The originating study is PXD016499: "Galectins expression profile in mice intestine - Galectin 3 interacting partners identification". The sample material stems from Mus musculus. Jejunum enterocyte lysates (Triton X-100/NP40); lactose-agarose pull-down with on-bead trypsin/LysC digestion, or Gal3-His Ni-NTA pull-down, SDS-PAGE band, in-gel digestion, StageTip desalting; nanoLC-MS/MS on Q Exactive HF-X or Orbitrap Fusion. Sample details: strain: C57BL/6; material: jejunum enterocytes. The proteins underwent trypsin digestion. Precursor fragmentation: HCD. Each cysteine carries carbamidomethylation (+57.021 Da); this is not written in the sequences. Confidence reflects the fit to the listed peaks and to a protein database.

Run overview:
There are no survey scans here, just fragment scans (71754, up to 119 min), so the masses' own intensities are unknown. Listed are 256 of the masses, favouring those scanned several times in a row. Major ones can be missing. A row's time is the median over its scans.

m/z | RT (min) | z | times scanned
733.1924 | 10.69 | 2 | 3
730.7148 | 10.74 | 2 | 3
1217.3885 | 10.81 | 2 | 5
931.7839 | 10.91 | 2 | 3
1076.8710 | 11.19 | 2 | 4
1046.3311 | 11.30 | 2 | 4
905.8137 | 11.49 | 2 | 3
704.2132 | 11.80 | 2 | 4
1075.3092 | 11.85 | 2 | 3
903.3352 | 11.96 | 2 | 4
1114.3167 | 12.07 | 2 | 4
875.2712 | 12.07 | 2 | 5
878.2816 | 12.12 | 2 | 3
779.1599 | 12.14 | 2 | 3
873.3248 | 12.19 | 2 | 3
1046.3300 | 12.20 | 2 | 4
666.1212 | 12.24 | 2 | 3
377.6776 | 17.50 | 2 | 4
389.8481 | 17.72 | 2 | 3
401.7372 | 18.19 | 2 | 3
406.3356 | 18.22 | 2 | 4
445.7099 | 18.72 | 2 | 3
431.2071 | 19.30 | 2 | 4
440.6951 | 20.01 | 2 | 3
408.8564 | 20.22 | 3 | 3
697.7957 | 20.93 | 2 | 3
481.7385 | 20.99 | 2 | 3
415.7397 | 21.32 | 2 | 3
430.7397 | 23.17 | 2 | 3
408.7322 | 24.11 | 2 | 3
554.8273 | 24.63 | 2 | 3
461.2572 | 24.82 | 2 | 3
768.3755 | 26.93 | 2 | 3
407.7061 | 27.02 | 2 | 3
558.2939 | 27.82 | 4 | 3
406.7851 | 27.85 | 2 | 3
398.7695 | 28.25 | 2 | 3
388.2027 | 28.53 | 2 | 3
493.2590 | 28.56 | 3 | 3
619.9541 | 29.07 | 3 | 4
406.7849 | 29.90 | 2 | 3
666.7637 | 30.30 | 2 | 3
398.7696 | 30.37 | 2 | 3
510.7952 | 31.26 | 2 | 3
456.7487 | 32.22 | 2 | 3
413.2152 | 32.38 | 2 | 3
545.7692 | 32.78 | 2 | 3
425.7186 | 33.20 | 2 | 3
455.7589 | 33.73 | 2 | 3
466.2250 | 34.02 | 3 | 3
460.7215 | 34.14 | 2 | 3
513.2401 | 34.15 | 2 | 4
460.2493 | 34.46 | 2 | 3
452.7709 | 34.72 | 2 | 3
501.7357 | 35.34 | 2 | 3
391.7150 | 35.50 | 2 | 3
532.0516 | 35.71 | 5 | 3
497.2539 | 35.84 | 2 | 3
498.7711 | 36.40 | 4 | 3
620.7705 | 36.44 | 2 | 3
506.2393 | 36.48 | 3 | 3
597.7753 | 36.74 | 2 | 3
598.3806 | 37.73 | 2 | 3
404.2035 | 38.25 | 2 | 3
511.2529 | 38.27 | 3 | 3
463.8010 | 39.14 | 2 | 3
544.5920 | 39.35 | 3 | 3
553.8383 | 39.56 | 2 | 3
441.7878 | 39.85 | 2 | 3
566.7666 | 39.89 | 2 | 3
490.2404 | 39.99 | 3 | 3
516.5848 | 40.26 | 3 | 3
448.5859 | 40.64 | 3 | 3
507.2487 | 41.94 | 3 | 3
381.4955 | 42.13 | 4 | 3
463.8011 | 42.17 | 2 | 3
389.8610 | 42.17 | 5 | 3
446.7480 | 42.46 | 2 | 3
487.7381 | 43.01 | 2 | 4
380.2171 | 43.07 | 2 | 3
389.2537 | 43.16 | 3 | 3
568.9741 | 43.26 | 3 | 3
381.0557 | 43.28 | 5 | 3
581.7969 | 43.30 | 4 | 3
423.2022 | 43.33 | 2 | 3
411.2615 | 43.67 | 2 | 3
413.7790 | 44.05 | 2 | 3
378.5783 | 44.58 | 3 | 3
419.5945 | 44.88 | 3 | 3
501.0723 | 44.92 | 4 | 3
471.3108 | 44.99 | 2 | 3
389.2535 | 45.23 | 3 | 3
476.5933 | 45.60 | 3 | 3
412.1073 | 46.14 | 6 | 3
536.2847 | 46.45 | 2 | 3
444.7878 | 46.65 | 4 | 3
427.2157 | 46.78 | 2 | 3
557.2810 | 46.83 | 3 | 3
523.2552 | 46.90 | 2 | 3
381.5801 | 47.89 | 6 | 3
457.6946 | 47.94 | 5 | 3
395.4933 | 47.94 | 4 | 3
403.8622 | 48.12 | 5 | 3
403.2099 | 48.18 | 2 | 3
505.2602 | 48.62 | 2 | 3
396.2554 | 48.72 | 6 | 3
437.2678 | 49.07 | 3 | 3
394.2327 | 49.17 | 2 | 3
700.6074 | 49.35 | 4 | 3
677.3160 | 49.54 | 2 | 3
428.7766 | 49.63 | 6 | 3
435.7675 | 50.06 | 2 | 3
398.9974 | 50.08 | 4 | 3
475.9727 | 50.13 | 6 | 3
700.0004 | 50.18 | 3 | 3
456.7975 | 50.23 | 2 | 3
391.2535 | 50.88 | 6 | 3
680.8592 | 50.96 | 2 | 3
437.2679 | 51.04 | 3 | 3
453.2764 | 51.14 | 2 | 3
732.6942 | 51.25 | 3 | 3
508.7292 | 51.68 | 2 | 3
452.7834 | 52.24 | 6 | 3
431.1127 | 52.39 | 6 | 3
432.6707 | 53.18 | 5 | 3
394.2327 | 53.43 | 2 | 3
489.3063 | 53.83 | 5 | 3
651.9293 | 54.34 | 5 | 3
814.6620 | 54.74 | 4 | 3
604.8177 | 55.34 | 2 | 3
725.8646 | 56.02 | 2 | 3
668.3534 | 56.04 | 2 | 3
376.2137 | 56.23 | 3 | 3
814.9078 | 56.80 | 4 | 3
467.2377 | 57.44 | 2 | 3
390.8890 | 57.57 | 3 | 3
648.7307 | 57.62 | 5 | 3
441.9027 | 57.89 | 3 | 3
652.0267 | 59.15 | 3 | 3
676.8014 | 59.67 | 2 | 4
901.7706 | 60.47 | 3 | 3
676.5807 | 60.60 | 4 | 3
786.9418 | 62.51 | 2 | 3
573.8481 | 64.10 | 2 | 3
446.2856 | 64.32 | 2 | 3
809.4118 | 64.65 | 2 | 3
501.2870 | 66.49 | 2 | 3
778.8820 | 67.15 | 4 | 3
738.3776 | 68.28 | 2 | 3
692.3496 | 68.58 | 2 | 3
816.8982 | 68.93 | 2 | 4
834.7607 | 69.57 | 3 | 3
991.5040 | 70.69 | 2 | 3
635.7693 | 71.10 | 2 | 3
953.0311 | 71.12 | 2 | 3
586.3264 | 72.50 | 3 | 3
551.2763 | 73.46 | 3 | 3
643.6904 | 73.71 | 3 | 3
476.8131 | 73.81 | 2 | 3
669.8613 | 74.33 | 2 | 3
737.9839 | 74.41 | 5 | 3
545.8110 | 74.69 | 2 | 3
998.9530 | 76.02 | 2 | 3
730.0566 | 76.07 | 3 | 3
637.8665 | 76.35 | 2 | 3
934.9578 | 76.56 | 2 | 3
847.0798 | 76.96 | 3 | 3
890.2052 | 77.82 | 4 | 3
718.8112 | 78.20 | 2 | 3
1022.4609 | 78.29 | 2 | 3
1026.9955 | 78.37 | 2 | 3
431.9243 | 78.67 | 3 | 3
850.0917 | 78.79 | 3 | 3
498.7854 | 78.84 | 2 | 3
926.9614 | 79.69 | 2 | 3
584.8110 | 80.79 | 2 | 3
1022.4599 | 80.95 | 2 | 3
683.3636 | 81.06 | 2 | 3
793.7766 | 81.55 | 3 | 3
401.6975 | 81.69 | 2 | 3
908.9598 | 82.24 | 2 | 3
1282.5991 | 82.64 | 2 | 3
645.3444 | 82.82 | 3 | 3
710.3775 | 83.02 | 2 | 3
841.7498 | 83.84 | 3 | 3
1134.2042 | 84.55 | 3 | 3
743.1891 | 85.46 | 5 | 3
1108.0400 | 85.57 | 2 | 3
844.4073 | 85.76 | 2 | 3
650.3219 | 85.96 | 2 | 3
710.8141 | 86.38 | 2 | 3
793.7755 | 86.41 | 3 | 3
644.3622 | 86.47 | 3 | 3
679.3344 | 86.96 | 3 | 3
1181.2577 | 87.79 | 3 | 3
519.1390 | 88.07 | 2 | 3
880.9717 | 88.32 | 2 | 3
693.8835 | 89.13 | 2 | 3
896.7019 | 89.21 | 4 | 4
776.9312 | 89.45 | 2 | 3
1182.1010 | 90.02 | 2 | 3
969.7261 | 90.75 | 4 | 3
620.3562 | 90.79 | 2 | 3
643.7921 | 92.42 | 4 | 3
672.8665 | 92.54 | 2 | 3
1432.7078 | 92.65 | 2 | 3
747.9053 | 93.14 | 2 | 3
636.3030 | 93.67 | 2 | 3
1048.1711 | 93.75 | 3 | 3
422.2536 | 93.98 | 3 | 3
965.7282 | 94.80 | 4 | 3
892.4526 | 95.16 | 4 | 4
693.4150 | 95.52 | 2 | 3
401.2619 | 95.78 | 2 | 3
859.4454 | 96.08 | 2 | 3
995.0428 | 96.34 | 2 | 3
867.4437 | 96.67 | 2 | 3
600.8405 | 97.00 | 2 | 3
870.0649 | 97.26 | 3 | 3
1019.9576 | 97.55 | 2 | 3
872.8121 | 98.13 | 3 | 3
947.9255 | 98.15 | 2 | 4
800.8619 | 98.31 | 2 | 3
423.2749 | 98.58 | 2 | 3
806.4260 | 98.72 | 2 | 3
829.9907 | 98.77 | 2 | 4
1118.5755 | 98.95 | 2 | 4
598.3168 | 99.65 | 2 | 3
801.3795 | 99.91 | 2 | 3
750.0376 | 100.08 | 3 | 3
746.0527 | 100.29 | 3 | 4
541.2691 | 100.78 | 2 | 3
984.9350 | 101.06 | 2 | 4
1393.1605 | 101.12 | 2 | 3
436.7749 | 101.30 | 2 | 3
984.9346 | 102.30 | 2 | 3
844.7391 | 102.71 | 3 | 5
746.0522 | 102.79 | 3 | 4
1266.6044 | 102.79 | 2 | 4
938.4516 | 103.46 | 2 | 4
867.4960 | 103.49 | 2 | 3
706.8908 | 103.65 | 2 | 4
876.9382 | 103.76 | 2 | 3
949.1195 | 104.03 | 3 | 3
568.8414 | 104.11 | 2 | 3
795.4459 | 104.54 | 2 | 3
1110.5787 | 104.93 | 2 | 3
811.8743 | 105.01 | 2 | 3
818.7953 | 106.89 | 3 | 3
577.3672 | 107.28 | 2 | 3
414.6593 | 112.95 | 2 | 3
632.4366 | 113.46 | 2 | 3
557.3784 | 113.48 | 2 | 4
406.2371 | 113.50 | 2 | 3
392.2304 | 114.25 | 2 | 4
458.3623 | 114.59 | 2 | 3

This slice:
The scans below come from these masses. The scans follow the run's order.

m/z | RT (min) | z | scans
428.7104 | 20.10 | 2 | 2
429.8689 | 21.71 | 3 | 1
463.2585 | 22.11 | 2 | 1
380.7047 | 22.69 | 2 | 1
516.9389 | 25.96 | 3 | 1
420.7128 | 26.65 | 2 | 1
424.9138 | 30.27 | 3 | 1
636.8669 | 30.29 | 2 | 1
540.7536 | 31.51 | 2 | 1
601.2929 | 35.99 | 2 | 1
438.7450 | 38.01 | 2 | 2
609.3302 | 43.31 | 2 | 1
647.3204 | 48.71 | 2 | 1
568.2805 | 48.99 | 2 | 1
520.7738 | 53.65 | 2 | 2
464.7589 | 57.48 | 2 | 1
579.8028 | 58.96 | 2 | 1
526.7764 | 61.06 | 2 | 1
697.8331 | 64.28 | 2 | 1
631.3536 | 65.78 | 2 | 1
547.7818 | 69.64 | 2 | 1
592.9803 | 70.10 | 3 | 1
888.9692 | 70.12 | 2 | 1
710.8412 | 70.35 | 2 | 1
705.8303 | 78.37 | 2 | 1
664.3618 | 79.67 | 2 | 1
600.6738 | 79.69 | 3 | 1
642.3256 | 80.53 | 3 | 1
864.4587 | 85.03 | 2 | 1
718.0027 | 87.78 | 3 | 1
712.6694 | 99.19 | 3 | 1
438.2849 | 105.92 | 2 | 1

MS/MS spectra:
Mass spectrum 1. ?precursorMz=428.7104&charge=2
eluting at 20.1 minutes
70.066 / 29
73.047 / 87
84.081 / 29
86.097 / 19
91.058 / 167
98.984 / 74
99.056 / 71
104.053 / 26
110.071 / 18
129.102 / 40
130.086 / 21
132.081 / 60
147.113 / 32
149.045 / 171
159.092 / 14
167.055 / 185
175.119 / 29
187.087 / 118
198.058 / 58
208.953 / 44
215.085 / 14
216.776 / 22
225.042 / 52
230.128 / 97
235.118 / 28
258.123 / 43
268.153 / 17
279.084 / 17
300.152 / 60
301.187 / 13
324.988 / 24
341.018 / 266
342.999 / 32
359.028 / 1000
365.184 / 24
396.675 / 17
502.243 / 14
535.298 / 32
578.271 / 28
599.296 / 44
Assigned peaks: 147.113 is y1 | 365.184 is y3 | 502.243 is y4 | 599.296 is y5 | 300.152 is y5 2+ | 258.123 is b2 | 129.102 is y1-H2O | 130.086 is y1-NH3 | 301.187 is y3-CH4SO | 535.298 is y5-CH4SO | 268.153 is y5-CH4SO 2+ | 230.128 is a2 | 70.066 is immonium P | 84.081 is immonium K-NH3 | 104.053 is immonium M | 110.071 is immonium H | 159.092 is immonium W
First choice: AWPHM(ox)AK (prob. 0.90)

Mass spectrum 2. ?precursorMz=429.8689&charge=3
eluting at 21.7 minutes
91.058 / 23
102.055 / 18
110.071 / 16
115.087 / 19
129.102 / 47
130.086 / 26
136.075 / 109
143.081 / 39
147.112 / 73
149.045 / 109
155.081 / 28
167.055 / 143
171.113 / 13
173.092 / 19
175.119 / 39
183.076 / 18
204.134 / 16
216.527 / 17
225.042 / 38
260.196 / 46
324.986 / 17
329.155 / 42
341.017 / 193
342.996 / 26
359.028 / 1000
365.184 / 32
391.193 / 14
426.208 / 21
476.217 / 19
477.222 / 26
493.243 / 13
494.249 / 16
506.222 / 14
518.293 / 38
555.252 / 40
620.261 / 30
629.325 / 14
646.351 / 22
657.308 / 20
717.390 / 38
Assigned peaks: 175.119 is y1 | 391.193 is y3 | 506.222 is y4 | 620.261 is y5 | 329.155 is b3 | 426.208 is b4 | 555.252 is b5 | 102.055 is immonium E
First choice: RGDPELNDTDR (prob. 0.90)

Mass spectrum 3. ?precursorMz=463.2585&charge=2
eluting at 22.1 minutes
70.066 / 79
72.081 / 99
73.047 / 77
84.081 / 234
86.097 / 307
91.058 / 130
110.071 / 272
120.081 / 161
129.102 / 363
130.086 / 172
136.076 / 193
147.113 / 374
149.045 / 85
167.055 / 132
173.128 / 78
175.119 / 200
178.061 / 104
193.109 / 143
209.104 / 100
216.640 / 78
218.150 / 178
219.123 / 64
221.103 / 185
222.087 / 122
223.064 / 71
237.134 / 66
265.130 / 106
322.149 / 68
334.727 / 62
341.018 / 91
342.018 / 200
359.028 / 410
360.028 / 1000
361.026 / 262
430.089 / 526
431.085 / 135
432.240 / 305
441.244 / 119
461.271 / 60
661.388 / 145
Assigned peaks: 147.113 is y1 | 218.150 is y2 | 461.271 is y5 | 661.388 is y7 | 265.130 is b2 | 129.102 is y1-H2O | 130.086 is y1-NH3 | 237.134 is a2 | 72.081 is immonium V | 84.081 is immonium K-NH3 | 110.071 is immonium H
First choice: (+26)-THTVGSVAK (prob. 0.85) / another sequence or form (prob. 0.15)

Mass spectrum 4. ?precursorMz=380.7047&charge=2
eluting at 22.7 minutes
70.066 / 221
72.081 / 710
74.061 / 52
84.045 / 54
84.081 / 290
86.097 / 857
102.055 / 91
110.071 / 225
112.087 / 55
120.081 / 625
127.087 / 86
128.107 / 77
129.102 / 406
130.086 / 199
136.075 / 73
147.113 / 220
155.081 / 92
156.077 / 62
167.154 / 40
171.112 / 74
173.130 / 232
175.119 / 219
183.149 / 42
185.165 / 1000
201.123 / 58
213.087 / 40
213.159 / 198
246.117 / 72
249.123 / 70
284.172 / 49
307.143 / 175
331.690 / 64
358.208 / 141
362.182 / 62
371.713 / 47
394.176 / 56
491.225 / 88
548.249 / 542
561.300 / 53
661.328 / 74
Assigned peaks: 147.113 is y1 | 307.143 is y2 | 394.176 is y3 | 491.225 is y4 | 246.117 is y4 2+ | 548.249 is y5 | 661.328 is y6 | 213.159 is b2 | 129.102 is y1-H2O | 130.086 is y1-NH3 | 185.165 is a2 | 127.087 is internal-GP-CO | 155.081 is internal-GP | 171.112 is internal-LG | 70.066 is immonium P | 72.081 is immonium V | 84.081 is immonium K-NH3 | 86.097 is immonium L/I
First choice: VLGPSCK (prob. 0.99)

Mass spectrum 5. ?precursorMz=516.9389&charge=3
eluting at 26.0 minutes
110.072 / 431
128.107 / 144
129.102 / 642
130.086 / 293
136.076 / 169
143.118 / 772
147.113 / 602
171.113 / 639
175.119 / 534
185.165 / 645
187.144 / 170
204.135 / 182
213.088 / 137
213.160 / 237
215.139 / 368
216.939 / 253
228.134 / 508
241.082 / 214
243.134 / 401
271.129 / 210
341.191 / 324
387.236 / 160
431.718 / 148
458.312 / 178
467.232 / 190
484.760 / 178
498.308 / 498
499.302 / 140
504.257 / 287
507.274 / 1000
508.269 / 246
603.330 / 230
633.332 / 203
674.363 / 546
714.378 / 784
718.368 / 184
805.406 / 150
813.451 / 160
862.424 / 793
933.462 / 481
Assigned peaks: 147.113 is y1 | 504.257 is y8 2+ | 718.368 is y12 2+ | 243.134 is b2 | 633.332 is b11 2+ | 129.102 is y1-H2O | 130.086 is y1-NH3 | 215.139 is a2 | 110.072 is immonium H
First choice: IEELGSELKEHHK (prob. 0.90)

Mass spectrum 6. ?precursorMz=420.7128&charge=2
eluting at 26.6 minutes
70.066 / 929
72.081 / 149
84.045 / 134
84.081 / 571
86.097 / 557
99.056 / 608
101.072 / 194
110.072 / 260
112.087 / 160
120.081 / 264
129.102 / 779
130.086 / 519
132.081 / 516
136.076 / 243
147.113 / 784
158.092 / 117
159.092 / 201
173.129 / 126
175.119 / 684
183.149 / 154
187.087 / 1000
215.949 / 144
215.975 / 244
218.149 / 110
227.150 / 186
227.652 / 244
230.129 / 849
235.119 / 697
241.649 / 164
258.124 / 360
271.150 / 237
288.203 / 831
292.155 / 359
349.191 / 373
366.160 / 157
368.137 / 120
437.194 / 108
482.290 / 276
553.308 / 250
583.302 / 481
Against scan 1, the neutral mass is about 16.00 Da lighter. Recurring here: scan 1's b2 and y1. Shifted by that mass, divided by the ion's charge: that scan's y3 to 349.191, y5 to 583.302, y5 2+ to 292.155.
Assigned peaks: 147.113 is y1 | 218.149 is y2 | 349.191 is y3 | 583.302 is y5 | 292.155 is y5 2+ | 258.124 is b2 | 129.102 is y1-H2O | 130.086 is y1-NH3 | 230.129 is a2 | 366.160 is internal-PHM | 437.194 is internal-PHMA | 70.066 is immonium P | 84.081 is immonium K-NH3 | 110.072 is immonium H | 159.092 is immonium W
First choice: AWPHMAK (prob. 0.95)

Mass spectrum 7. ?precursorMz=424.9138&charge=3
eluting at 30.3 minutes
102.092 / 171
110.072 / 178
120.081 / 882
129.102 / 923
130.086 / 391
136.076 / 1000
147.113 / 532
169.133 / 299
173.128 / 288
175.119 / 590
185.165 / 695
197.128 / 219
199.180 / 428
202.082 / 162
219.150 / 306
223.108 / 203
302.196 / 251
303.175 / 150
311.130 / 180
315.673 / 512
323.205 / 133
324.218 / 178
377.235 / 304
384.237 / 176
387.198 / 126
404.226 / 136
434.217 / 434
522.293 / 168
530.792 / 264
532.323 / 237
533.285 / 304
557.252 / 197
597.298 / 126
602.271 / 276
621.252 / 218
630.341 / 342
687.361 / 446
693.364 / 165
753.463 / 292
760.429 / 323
Assigned peaks: 175.119 is y1 | 404.226 is y3 | 532.323 is y4 | 323.205 is y5 2+ | 760.429 is y6 | 530.792 is y9 2+ | 387.198 is y3-NH3 | 185.165 is a2
First choice: VINSVDIKQTR (prob. 0.99)

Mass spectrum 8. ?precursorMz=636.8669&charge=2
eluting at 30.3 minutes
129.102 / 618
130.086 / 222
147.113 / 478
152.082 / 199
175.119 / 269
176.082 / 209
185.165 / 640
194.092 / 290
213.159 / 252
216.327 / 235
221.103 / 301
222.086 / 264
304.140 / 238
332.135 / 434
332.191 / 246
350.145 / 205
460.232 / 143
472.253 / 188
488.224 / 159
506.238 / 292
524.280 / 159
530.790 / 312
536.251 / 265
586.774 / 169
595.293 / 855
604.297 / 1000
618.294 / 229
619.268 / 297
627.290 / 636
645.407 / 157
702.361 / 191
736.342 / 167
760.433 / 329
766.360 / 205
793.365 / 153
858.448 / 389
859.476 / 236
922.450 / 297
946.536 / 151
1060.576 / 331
Same neutral mass as scan 7, in a different charge state and at about the same time. Recurring here: scan 7's y1, y6 and y9 2+.
Assigned peaks: 175.119 is y1 | 645.407 is y5 | 760.433 is y6 | 946.536 is y8 | 1060.576 is y9 | 530.790 is y9 2+ | 213.159 is b2 | 185.165 is a2
First choice: VINSVDIKQTR (prob. 0.99)

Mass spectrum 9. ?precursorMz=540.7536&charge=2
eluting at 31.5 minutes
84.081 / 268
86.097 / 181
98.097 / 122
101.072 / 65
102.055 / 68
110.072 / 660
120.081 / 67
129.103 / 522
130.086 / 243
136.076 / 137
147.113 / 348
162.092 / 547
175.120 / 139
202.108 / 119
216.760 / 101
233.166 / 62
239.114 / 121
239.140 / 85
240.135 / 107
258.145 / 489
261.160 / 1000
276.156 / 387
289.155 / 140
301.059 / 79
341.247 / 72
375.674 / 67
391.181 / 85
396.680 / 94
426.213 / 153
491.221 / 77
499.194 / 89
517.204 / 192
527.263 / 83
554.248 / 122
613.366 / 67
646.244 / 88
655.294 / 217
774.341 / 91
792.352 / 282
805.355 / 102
Assigned peaks: 147.113 is y1 | 276.156 is y2 | 391.181 is y3 | 554.248 is y4 | 655.294 is y5 | 792.352 is y6 | 396.680 is y6 2+ | 289.155 is b2 | 426.213 is b3 | 527.263 is b4 | 805.355 is b6 | 129.103 is y1-H2O | 130.086 is y1-NH3 | 258.145 is y2-H2O | 774.341 is y6-H2O | 98.097 is a1 | 261.160 is a2 | 239.114 is internal-HT | 517.204 is internal-HTYD | 84.081 is immonium K-NH3 | 102.055 is immonium E | 110.072 is immonium H | 136.076 is immonium Y
First choice: (+26)-VYHTYDEK (prob. 0.80) / another sequence or form (prob. 0.20)

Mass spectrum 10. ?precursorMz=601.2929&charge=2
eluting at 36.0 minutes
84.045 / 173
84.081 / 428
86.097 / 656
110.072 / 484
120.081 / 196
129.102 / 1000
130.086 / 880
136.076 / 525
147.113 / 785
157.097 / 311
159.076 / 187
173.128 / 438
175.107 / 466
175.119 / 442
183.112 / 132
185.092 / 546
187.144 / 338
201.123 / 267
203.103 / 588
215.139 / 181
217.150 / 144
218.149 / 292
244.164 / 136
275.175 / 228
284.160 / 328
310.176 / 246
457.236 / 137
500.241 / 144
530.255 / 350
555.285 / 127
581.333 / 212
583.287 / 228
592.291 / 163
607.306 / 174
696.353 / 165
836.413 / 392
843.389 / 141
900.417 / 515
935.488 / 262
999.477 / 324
Assigned peaks: 147.113 is y1 | 310.176 is y2 | 581.333 is y5 | 696.353 is y6 | 843.389 is y7 | 900.417 is y8 | 999.477 is y9 | 500.241 is y9 2+ | 203.103 is b2 | 129.102 is y1-H2O | 130.086 is y1-NH3 | 836.413 is y8-CH4SO | 935.488 is y9-CH4SO | 185.092 is b2-H2O | 284.160 is b3-H2O | 175.107 is a2 | 592.291 is precursor-H2O 2+ | 157.097 is internal-VG | 159.076 is internal-GT | 173.128 is internal-TV-CO | 183.112 is internal-TV-H2O | 187.144 is internal-TL-CO | 201.123 is internal-TV | 215.139 is internal-TL | 84.081 is immonium K-NH3 | 86.097 is immonium L/I | 136.076 is immonium Y
First choice: TTVGM(ox)DGTLYK (prob. 0.99)

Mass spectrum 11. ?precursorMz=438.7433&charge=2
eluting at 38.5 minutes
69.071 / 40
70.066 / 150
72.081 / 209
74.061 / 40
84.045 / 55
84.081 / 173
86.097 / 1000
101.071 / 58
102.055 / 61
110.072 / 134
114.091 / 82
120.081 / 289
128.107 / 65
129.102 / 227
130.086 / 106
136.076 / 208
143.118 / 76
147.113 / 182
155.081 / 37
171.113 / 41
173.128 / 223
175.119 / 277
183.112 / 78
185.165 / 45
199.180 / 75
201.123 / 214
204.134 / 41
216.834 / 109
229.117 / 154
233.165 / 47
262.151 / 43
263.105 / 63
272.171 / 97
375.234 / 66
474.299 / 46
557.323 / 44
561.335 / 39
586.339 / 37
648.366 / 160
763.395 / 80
Assigned peaks: 175.119 is y1 | 262.151 is y2 | 375.234 is y3 | 474.299 is y4 | 561.335 is y5 | 648.366 is y6 | 763.395 is y7 | 229.117 is b2 | 201.123 is a2 | 72.081 is immonium V | 86.097 is immonium L/I
First choice: IDSSVLSR (prob. 0.99)

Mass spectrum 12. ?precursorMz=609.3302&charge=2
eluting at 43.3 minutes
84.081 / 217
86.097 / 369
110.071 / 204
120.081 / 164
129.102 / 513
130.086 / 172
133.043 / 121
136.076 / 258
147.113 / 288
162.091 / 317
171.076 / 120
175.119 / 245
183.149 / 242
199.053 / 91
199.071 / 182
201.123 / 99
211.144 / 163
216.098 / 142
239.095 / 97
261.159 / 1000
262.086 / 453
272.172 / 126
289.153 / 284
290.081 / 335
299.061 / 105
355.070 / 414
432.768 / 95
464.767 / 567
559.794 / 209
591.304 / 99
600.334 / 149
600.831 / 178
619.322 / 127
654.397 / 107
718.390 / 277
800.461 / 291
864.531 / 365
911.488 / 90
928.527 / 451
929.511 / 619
Assigned peaks: none
First choice: unknown

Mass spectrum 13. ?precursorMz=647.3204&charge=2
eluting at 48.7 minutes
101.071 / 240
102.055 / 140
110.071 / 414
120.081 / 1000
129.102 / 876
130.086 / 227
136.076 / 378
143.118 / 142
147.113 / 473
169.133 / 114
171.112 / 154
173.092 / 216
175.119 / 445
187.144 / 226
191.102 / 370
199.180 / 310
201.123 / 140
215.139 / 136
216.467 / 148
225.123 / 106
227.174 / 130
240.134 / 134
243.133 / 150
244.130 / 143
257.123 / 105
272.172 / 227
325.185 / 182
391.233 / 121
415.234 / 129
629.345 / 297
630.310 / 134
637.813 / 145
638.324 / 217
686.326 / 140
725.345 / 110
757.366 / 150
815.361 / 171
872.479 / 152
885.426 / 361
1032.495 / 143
Assigned peaks: 191.102 is y2 | 686.326 is b6 | 757.366 is b7 | 885.426 is b8 | 1032.495 is b9 | 173.092 is y2-H2O | 244.130 is y3-H2O | 240.134 is b2-H2O | 101.071 is immonium Q | 102.055 is immonium E | 120.081 is immonium F
First choice: KEIEDAAQFATA (prob. 0.90)

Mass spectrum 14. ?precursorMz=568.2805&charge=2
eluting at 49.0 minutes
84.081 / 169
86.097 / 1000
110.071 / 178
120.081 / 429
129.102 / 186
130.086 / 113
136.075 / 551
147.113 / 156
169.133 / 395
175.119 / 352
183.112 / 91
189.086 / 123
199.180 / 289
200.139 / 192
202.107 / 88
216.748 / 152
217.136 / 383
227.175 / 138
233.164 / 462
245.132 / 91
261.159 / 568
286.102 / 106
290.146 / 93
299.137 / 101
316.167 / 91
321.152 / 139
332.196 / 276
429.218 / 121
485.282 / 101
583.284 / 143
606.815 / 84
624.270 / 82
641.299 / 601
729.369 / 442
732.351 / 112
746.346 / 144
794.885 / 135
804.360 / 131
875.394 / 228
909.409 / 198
Assigned peaks: 175.119 is y1 | 429.218 is y3 | 641.299 is y5 | 321.152 is y5 2+ | 804.360 is y6 | 875.394 is y7 | 261.159 is b2 | 332.196 is b3 | 624.270 is y5-NH3 | 233.164 is a2 | 86.097 is immonium L/I | 110.071 is immonium H | 120.081 is immonium F | 136.075 is immonium Y
First choice: LFAYPDTH(ox)R (prob. 0.75) / another sequence or form (prob. 0.25)

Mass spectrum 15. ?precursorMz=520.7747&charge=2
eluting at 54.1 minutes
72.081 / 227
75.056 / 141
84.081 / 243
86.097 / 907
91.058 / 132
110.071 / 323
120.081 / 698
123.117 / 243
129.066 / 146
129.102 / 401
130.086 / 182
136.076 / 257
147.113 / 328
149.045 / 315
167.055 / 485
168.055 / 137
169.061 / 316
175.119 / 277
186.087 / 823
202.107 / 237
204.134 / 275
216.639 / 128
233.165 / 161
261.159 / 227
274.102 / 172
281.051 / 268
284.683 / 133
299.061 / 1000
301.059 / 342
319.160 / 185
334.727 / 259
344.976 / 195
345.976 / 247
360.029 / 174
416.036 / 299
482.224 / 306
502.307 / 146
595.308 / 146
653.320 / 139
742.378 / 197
Assigned peaks: 147.113 is y1 | 204.134 is y2 | 319.160 is y3 | 482.224 is y4 | 595.308 is y5 | 742.378 is y6 | 186.087 is b2 | 129.102 is y1-H2O | 130.086 is y1-NH3 | 169.061 is b2-NH3 | 84.081 is immonium K-NH3 | 86.097 is immonium L/I | 120.081 is immonium F | 136.076 is immonium Y
First choice: GQIFIYDGK (prob. 0.99)

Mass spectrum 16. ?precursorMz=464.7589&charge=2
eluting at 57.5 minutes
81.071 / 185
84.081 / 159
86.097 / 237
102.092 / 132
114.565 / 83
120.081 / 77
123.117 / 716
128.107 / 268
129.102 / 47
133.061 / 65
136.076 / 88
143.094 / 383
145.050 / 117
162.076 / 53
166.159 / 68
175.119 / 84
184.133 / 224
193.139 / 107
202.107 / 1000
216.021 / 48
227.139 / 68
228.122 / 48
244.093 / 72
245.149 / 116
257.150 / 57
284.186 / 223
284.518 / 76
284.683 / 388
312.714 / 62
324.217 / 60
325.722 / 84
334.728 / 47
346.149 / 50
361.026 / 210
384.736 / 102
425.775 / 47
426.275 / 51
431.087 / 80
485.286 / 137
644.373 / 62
Assigned peaks: none
First choice: not identified

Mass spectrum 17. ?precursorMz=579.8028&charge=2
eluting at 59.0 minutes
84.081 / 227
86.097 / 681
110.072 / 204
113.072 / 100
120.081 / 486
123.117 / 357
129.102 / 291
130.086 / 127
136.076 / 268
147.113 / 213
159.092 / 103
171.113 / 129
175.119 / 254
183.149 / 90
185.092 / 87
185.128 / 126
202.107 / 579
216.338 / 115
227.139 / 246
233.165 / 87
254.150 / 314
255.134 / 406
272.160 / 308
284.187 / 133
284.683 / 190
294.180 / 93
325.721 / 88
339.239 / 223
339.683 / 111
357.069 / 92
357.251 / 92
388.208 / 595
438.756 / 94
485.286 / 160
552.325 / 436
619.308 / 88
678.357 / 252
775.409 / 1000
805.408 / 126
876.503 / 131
Assigned peaks: 147.113 is y1 | 619.308 is y7 | 805.408 is y9 | 255.134 is b2 | 129.102 is y1-H2O | 130.086 is y1-NH3 | 227.139 is a2 | 84.081 is immonium K-NH3 | 86.097 is immonium L/I
First choice: (+26)-IDVSVEAASGGK (prob. 0.35) / another sequence or form (prob. 0.65)

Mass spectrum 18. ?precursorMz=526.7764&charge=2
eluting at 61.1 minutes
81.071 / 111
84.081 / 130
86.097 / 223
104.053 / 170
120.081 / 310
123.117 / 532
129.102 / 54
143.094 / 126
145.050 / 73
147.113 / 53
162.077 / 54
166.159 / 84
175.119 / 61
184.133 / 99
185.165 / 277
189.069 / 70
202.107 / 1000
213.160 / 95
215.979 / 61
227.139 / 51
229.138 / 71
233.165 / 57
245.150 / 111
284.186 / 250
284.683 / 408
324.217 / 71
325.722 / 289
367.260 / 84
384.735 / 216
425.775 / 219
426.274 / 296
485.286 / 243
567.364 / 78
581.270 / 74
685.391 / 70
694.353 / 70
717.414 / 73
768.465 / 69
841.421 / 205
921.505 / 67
Assigned peaks: 147.113 is y1 | 717.414 is y7 | 921.505 is y9 | 189.069 is b2 | 129.102 is y1-H2O | 84.081 is immonium K-NH3 | 86.097 is immonium L/I | 104.053 is immonium M | 120.081 is immonium F
First choice: MGFGGTLEIK (prob. 0.90)

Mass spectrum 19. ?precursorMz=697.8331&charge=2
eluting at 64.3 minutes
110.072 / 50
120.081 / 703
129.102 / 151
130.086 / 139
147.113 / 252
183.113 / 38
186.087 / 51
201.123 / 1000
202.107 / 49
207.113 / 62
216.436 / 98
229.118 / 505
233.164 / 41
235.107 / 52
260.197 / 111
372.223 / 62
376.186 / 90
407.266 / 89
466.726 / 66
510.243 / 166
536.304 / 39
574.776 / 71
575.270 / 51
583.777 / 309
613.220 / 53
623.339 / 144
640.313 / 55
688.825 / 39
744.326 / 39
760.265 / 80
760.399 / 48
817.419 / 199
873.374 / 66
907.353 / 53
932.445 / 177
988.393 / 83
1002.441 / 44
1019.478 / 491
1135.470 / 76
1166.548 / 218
Assigned peaks: 147.113 is y1 | 260.197 is y2 | 407.266 is y3 | 536.304 is y4 | 623.339 is y5 | 760.399 is y6 | 817.419 is y7 | 932.445 is y8 | 466.726 is y8 2+ | 1019.478 is y9 | 510.243 is y9 2+ | 1166.548 is y10 | 583.777 is y10 2+ | 640.313 is y11 2+ | 229.118 is b2 | 376.186 is b3 | 988.393 is b9 | 1135.470 is b10 | 129.102 is y1-H2O | 130.086 is y1-NH3 | 574.776 is y10-H2O 2+ | 201.123 is a2 | 688.825 is precursor-H2O 2+ | 207.113 is internal-FS-CO | 235.107 is internal-FS | 110.072 is immonium H | 120.081 is immonium F
First choice: DLFSDGHSEFLK (prob. 0.99)

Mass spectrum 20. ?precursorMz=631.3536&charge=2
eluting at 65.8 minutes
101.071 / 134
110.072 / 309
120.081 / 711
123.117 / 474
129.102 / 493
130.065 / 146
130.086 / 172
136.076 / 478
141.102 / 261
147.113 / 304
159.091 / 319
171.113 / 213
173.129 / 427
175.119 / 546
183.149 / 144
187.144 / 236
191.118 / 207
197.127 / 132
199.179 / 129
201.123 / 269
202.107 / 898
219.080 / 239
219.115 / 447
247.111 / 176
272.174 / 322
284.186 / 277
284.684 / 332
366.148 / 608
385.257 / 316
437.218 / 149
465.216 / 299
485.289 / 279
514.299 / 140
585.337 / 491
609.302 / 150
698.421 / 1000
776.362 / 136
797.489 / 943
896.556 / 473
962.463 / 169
Assigned peaks: 175.119 is y1 | 385.257 is y3 | 514.299 is y4 | 585.337 is y5 | 698.421 is y6 | 797.489 is y7 | 896.556 is y8 | 219.115 is b2 | 366.148 is b3 | 465.216 is b4 | 191.118 is a2 | 219.080 is internal-AM(ox) | 247.111 is internal-M(ox)V | 120.081 is immonium F
First choice: FAM(ox)VVIAEPLR (prob. 0.99)

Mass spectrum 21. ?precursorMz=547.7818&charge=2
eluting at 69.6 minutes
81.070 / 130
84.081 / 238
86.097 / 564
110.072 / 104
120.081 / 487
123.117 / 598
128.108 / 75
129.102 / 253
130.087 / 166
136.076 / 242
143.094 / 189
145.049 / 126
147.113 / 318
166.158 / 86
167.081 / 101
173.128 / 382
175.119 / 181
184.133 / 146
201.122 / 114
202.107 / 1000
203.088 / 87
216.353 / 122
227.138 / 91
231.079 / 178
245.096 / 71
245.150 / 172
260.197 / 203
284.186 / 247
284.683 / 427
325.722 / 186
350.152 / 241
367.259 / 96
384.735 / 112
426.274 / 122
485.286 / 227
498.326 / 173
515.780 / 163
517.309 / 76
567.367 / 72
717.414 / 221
Assigned peaks: 147.113 is y1 | 260.197 is y2 | 717.414 is y7 | 231.079 is b2 | 129.102 is y1-H2O | 130.087 is y1-NH3 | 167.081 is b2-CH4SO | 203.088 is a2 | 350.152 is a3 | 515.780 is precursor-CH4SO 2+ | 84.081 is immonium K-NH3 | 86.097 is immonium L/I | 120.081 is immonium F
First choice: (+26)-M(ox)GFGGTLEIK (prob. 0.35) / another sequence or form (prob. 0.65)

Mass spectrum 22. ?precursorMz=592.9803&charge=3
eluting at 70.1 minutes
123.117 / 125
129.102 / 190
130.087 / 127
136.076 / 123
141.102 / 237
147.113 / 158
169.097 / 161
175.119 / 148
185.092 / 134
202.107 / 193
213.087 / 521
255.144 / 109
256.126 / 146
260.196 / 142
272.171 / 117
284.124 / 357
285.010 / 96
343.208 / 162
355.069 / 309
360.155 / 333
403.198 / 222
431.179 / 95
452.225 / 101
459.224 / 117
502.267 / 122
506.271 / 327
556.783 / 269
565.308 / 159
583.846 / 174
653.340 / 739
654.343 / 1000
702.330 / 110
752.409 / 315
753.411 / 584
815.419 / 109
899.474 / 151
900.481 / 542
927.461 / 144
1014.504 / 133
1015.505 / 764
Assigned peaks: 147.113 is y1 | 260.196 is y2 | 927.461 is y8 | 452.225 is b4 | 565.308 is b5 | 129.102 is y1-H2O | 130.087 is y1-NH3
First choice: SNHLLLATGSNDFFLK (prob. 0.90)
Probable co-eluting peptide: APDFVFYAPR [z=2] - 169.097 is b2 | 175.119 is y1 | 272.171 is y2 | 284.124 is b3 | 343.208 is y3 | 506.271 is y4 | 653.340 is y5 | 752.409 is y6 | 899.474 is y7 | 1014.504 is y8

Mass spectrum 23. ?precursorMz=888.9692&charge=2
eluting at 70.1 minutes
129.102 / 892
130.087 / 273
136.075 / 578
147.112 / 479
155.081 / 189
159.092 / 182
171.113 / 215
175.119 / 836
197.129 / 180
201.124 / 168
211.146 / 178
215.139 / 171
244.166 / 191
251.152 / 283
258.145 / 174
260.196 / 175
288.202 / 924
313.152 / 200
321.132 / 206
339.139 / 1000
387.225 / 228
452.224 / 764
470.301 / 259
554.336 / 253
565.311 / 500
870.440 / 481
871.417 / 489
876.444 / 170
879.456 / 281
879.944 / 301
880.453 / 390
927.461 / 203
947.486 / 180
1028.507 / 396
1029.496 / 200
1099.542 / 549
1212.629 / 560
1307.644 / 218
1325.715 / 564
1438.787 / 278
Same neutral mass as scan 22, at another charge and at about the same time. The peaks in common include that scan's b4, b5, y1, y2 and y8.
Assigned peaks: 147.112 is y1 | 260.196 is y2 | 554.336 is y4 | 870.440 is y7 | 927.461 is y8 | 1028.507 is y9 | 1099.542 is y10 | 1212.629 is y11 | 1325.715 is y12 | 1438.787 is y13 | 339.139 is b3 | 452.224 is b4 | 565.311 is b5 | 129.102 is y1-H2O | 130.087 is y1-NH3 | 321.132 is b3-H2O | 880.453 is precursor-NH3 2+ | 251.152 is internal-HL
First choice: SNHLLLATGSNDFFLK (prob. 0.99)

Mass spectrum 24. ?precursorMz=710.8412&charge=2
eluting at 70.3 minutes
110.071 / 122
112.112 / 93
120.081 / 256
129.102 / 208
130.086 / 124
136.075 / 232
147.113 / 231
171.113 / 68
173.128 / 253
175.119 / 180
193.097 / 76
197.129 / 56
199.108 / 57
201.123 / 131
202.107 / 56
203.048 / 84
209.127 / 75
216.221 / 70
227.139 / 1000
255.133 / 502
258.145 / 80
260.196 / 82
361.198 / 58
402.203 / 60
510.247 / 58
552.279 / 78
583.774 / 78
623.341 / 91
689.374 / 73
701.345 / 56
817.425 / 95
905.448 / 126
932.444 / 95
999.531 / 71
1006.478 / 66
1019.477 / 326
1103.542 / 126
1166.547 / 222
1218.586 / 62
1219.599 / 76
Compared with scan 19, the neutral mass is about 26.02 Da heavier. The peaks in common include scan 19's y2, y5, y7, y8, y9, y9 2+, y10 and y10 2+. Moved by the same mass: that scan's b2 to 255.133, b3 to 402.203.
Assigned peaks: 147.113 is y1 | 260.196 is y2 | 623.341 is y5 | 817.425 is y7 | 932.444 is y8 | 1019.477 is y9 | 510.247 is y9 2+ | 1166.547 is y10 | 583.774 is y10 2+ | 255.133 is b2 | 402.203 is b3 | 129.102 is y1-H2O | 130.086 is y1-NH3 | 227.139 is a2 | 110.071 is immonium H | 120.081 is immonium F
First choice: (+26)-DLFSDGHSEFLK (prob. 0.80) / another sequence or form (prob. 0.20)

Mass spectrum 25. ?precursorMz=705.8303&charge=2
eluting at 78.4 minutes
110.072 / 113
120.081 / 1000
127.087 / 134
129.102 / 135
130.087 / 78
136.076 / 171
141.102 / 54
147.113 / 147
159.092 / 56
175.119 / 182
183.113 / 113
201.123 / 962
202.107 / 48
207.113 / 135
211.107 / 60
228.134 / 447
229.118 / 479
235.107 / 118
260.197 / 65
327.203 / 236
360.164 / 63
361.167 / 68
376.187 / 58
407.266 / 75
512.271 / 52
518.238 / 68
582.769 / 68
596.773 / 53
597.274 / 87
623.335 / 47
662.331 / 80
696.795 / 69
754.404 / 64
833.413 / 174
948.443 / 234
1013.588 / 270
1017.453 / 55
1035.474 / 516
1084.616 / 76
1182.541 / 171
Compared with scan 19, this peptide measures about 15.99 Da heavier. Shared peaks include that scan's b2, b3, y1, y2, y3 and y5. Shifted by that mass, divided by the ion's charge: that scan's y7 to 833.413, y8 to 948.443, y9 to 1035.474, y9 2+ to 518.238, y10 to 1182.541.
Assigned peaks: 147.113 is y1 | 260.197 is y2 | 407.266 is y3 | 623.335 is y5 | 833.413 is y7 | 948.443 is y8 | 1035.474 is y9 | 518.238 is y9 2+ | 1182.541 is y10 | 229.118 is b2 | 376.187 is b3 | 129.102 is y1-H2O | 130.087 is y1-NH3 | 582.769 is y10-H2O 2+ | 211.107 is b2-H2O | 201.123 is a2 | 207.113 is internal-FS-CO | 235.107 is internal-FS | 110.072 is immonium H | 120.081 is immonium F
First choice: DLFSDGH(ox)SEFLK (prob. 0.75) / another sequence or form (prob. 0.25)

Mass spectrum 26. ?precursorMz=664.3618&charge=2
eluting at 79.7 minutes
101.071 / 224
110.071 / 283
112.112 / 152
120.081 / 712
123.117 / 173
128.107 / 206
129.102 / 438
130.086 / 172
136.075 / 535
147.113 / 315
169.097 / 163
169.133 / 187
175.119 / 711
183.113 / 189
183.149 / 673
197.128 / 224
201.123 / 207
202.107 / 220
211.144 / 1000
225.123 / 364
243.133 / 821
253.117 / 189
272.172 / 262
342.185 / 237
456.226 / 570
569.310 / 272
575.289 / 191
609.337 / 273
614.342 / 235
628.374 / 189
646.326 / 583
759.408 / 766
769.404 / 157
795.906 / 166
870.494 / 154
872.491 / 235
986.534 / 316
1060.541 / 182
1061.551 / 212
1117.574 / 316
Assigned peaks: 175.119 is y1 | 575.289 is y5 | 646.326 is y6 | 759.408 is y7 | 872.491 is y8 | 986.534 is y9 | 1117.574 is y10 | 211.144 is b2 | 342.185 is b3 | 456.226 is b4 | 569.310 is b5 | 112.112 is a1 | 183.149 is a2 | 101.071 is immonium Q
First choice: (+26)-LAMNILAQNASR (prob. 0.90)

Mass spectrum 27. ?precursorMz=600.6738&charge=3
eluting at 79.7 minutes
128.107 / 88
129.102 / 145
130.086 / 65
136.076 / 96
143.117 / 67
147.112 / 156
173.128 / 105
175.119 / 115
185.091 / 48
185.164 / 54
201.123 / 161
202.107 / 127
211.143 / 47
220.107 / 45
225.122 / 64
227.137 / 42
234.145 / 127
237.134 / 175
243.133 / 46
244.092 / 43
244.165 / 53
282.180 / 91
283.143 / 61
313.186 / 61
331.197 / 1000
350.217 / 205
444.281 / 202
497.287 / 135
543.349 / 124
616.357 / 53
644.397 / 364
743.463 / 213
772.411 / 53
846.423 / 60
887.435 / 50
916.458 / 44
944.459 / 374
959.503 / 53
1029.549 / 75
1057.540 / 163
Assigned peaks: 147.112 is y1 | 234.145 is y2 | 331.197 is y3 | 444.281 is y4 | 543.349 is y5 | 644.397 is y6 | 743.463 is y7 | 237.134 is b2 | 350.217 is b3 | 497.287 is b4 | 772.411 is b6 | 887.435 is b7 | 944.459 is b8 | 1057.540 is b9 | 129.102 is y1-H2O | 130.086 is y1-NH3 | 313.186 is y3-H2O | 1029.549 is a9 | 173.128 is internal-VT-CO | 185.091 is internal-PS | 201.123 is internal-VT | 211.143 is internal-IP | 244.092 is internal-QD
First choice: VHIFFQDGLVTVIPSK (prob. 0.99)

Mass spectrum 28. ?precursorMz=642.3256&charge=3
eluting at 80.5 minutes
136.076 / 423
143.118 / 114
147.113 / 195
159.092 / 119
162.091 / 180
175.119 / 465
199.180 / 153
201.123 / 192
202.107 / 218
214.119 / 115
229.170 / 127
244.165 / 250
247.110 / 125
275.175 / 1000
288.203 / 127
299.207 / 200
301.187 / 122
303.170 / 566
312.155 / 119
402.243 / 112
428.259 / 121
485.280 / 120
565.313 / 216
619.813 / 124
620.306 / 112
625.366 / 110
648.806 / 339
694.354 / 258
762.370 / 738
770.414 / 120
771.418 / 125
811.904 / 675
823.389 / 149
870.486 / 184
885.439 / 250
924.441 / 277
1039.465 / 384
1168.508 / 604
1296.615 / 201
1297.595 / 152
Assigned peaks: 175.119 is y1 | 288.203 is y2 | 565.313 is y4 | 694.354 is y5 | 823.389 is y6 | 924.441 is y7 | 1039.465 is y8 | 1168.508 is y9 | 1296.615 is y10 | 648.806 is y10 2+ | 811.904 is y14 2+ | 885.439 is y15 2+ | 303.170 is b2 | 402.243 is b3 | 762.370 is b13 2+ | 275.175 is a2 | 214.119 is internal-VGG | 299.207 is internal-GIK | 136.076 is immonium Y
First choice: (ac)-IFVGGIKEDTEEYNLR (prob. 0.85) / another sequence or form (prob. 0.15)

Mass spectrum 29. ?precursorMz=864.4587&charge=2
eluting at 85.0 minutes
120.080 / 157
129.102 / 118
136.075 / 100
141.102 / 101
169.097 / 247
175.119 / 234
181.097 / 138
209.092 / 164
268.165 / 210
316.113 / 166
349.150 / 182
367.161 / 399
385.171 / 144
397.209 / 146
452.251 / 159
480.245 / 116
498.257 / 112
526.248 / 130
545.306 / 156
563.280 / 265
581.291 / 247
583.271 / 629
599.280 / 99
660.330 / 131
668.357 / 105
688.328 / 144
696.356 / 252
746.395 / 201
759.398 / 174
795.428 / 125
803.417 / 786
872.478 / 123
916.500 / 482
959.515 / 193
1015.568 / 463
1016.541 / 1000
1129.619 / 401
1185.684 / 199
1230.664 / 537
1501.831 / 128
Assigned peaks: 175.119 is y1 | 545.306 is y4 | 660.330 is y5 | 759.398 is y6 | 872.478 is y7 | 959.515 is y8 | 1016.541 is y9 | 1129.619 is y10 | 1230.664 is y11 | 1501.831 is y14 | 385.171 is b4 | 498.257 is b5 | 209.092 is b2-H2O | 367.161 is b4-H2O | 480.245 is b5-H2O | 581.291 is b6-H2O
First choice: (ac)-SPTGLTLGSLVDEIQR (prob. 0.85) / another sequence or form (prob. 0.15)

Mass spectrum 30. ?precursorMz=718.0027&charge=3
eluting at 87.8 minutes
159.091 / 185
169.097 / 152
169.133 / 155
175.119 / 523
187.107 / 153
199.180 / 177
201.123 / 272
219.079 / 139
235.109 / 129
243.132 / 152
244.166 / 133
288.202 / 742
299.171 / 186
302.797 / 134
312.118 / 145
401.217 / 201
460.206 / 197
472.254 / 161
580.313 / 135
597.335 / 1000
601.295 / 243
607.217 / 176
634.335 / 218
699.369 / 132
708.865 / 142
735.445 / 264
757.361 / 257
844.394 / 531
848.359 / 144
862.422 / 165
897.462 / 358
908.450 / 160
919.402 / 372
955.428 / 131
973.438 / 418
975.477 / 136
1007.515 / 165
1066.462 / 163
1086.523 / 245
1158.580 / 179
Assigned peaks: 175.119 is y1 | 288.202 is y2 | 597.335 is y5 | 299.171 is y5 2+ | 757.361 is y6 | 844.394 is y7 | 973.438 is y8 | 1086.523 is y9 | 219.079 is b2 | 607.217 is b5 | 848.359 is b7 | 919.402 is b8 | 1066.462 is b9 | 580.313 is y5-NH3 | 955.428 is y8-H2O | 243.132 is internal-EL
First choice: AM(ox)MQELQAFLESCPPDLR (prob. 0.90) / AMM(ox)QELQAFLESCPPDLR (prob. 0.10)
Positional isomers that this scan does not fully resolve.

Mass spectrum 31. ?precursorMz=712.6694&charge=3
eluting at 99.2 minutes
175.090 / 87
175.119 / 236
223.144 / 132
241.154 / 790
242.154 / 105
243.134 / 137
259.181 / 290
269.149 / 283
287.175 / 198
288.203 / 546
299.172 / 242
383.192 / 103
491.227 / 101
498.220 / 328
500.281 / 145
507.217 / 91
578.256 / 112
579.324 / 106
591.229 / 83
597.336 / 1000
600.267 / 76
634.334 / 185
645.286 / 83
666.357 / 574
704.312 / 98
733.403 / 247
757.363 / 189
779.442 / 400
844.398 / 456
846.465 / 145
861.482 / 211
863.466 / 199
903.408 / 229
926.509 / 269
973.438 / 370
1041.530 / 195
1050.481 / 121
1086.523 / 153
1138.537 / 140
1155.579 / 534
Compared with scan 30, this peptide measures about 16.00 Da lighter. The peaks in common include scan 30's y1, y2, y5, y5 2+, y6, y7, y8 and y9. Shifted by that mass: scan 30's b5 to 591.229, b8 to 903.408, b9 to 1050.481.
Assigned peaks: 175.119 is y1 | 288.203 is y2 | 500.281 is y4 | 597.336 is y5 | 299.172 is y5 2+ | 757.363 is y6 | 844.398 is y7 | 973.438 is y8 | 1086.523 is y9 | 591.229 is b5 | 704.312 is b6 | 903.408 is b8 | 1050.481 is b9 | 579.324 is y5-H2O | 175.090 is a2 | 243.134 is internal-EL
First choice: AMMQELQAFLESCPPDLR (prob. 0.99)

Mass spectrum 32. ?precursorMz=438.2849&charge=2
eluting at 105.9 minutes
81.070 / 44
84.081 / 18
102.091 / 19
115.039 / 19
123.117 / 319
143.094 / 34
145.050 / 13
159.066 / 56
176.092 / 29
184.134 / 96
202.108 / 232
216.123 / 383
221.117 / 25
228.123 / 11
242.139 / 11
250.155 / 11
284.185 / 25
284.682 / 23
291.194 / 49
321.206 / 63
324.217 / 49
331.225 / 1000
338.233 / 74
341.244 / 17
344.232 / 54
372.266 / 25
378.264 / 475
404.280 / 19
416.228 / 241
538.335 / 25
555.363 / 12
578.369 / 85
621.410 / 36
Assigned peaks: none
First choice: unknown

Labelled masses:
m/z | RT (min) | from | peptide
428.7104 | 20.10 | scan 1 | AWPHM(ox)AK
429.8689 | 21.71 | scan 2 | RGDPELNDTDR
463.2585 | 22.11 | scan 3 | (+26)-THTVGSVAK
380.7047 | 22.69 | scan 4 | VLGPSCK
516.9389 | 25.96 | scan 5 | IEELGSELKEHHK
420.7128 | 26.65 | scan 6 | AWPHMAK
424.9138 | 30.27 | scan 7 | VINSVDIKQTR
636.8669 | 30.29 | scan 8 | VINSVDIKQTR
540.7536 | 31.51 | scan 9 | (+26)-VYHTYDEK (uncertain)
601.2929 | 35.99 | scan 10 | TTVGM(ox)DGTLYK
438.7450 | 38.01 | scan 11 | IDSSVLSR
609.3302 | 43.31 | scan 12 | no label
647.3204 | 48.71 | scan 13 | KEIEDAAQFATA
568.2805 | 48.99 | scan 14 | LFAYPDTH(ox)R (uncertain)
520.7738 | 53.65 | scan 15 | GQIFIYDGK
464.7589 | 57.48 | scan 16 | no label
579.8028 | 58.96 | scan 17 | (+26)-IDVSVEAASGGK (only a guess)
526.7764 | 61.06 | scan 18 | MGFGGTLEIK
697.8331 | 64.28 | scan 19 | DLFSDGHSEFLK
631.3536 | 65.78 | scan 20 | FAM(ox)VVIAEPLR
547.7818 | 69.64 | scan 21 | (+26)-M(ox)GFGGTLEIK (only a guess)
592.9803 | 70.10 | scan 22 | SNHLLLATGSNDFFLK
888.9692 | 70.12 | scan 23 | SNHLLLATGSNDFFLK
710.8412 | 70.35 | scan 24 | (+26)-DLFSDGHSEFLK (uncertain)
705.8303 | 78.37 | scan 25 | DLFSDGH(ox)SEFLK (uncertain)
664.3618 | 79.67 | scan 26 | (+26)-LAMNILAQNASR
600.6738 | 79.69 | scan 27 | VHIFFQDGLVTVIPSK
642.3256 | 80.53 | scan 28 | (ac)-IFVGGIKEDTEEYNLR
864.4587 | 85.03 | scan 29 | (ac)-SPTGLTLGSLVDEIQR
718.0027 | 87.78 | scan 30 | AM(ox)MQELQAFLESCPPDLR (site uncertain)
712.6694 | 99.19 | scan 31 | AMMQELQAFLESCPPDLR
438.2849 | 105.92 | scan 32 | no label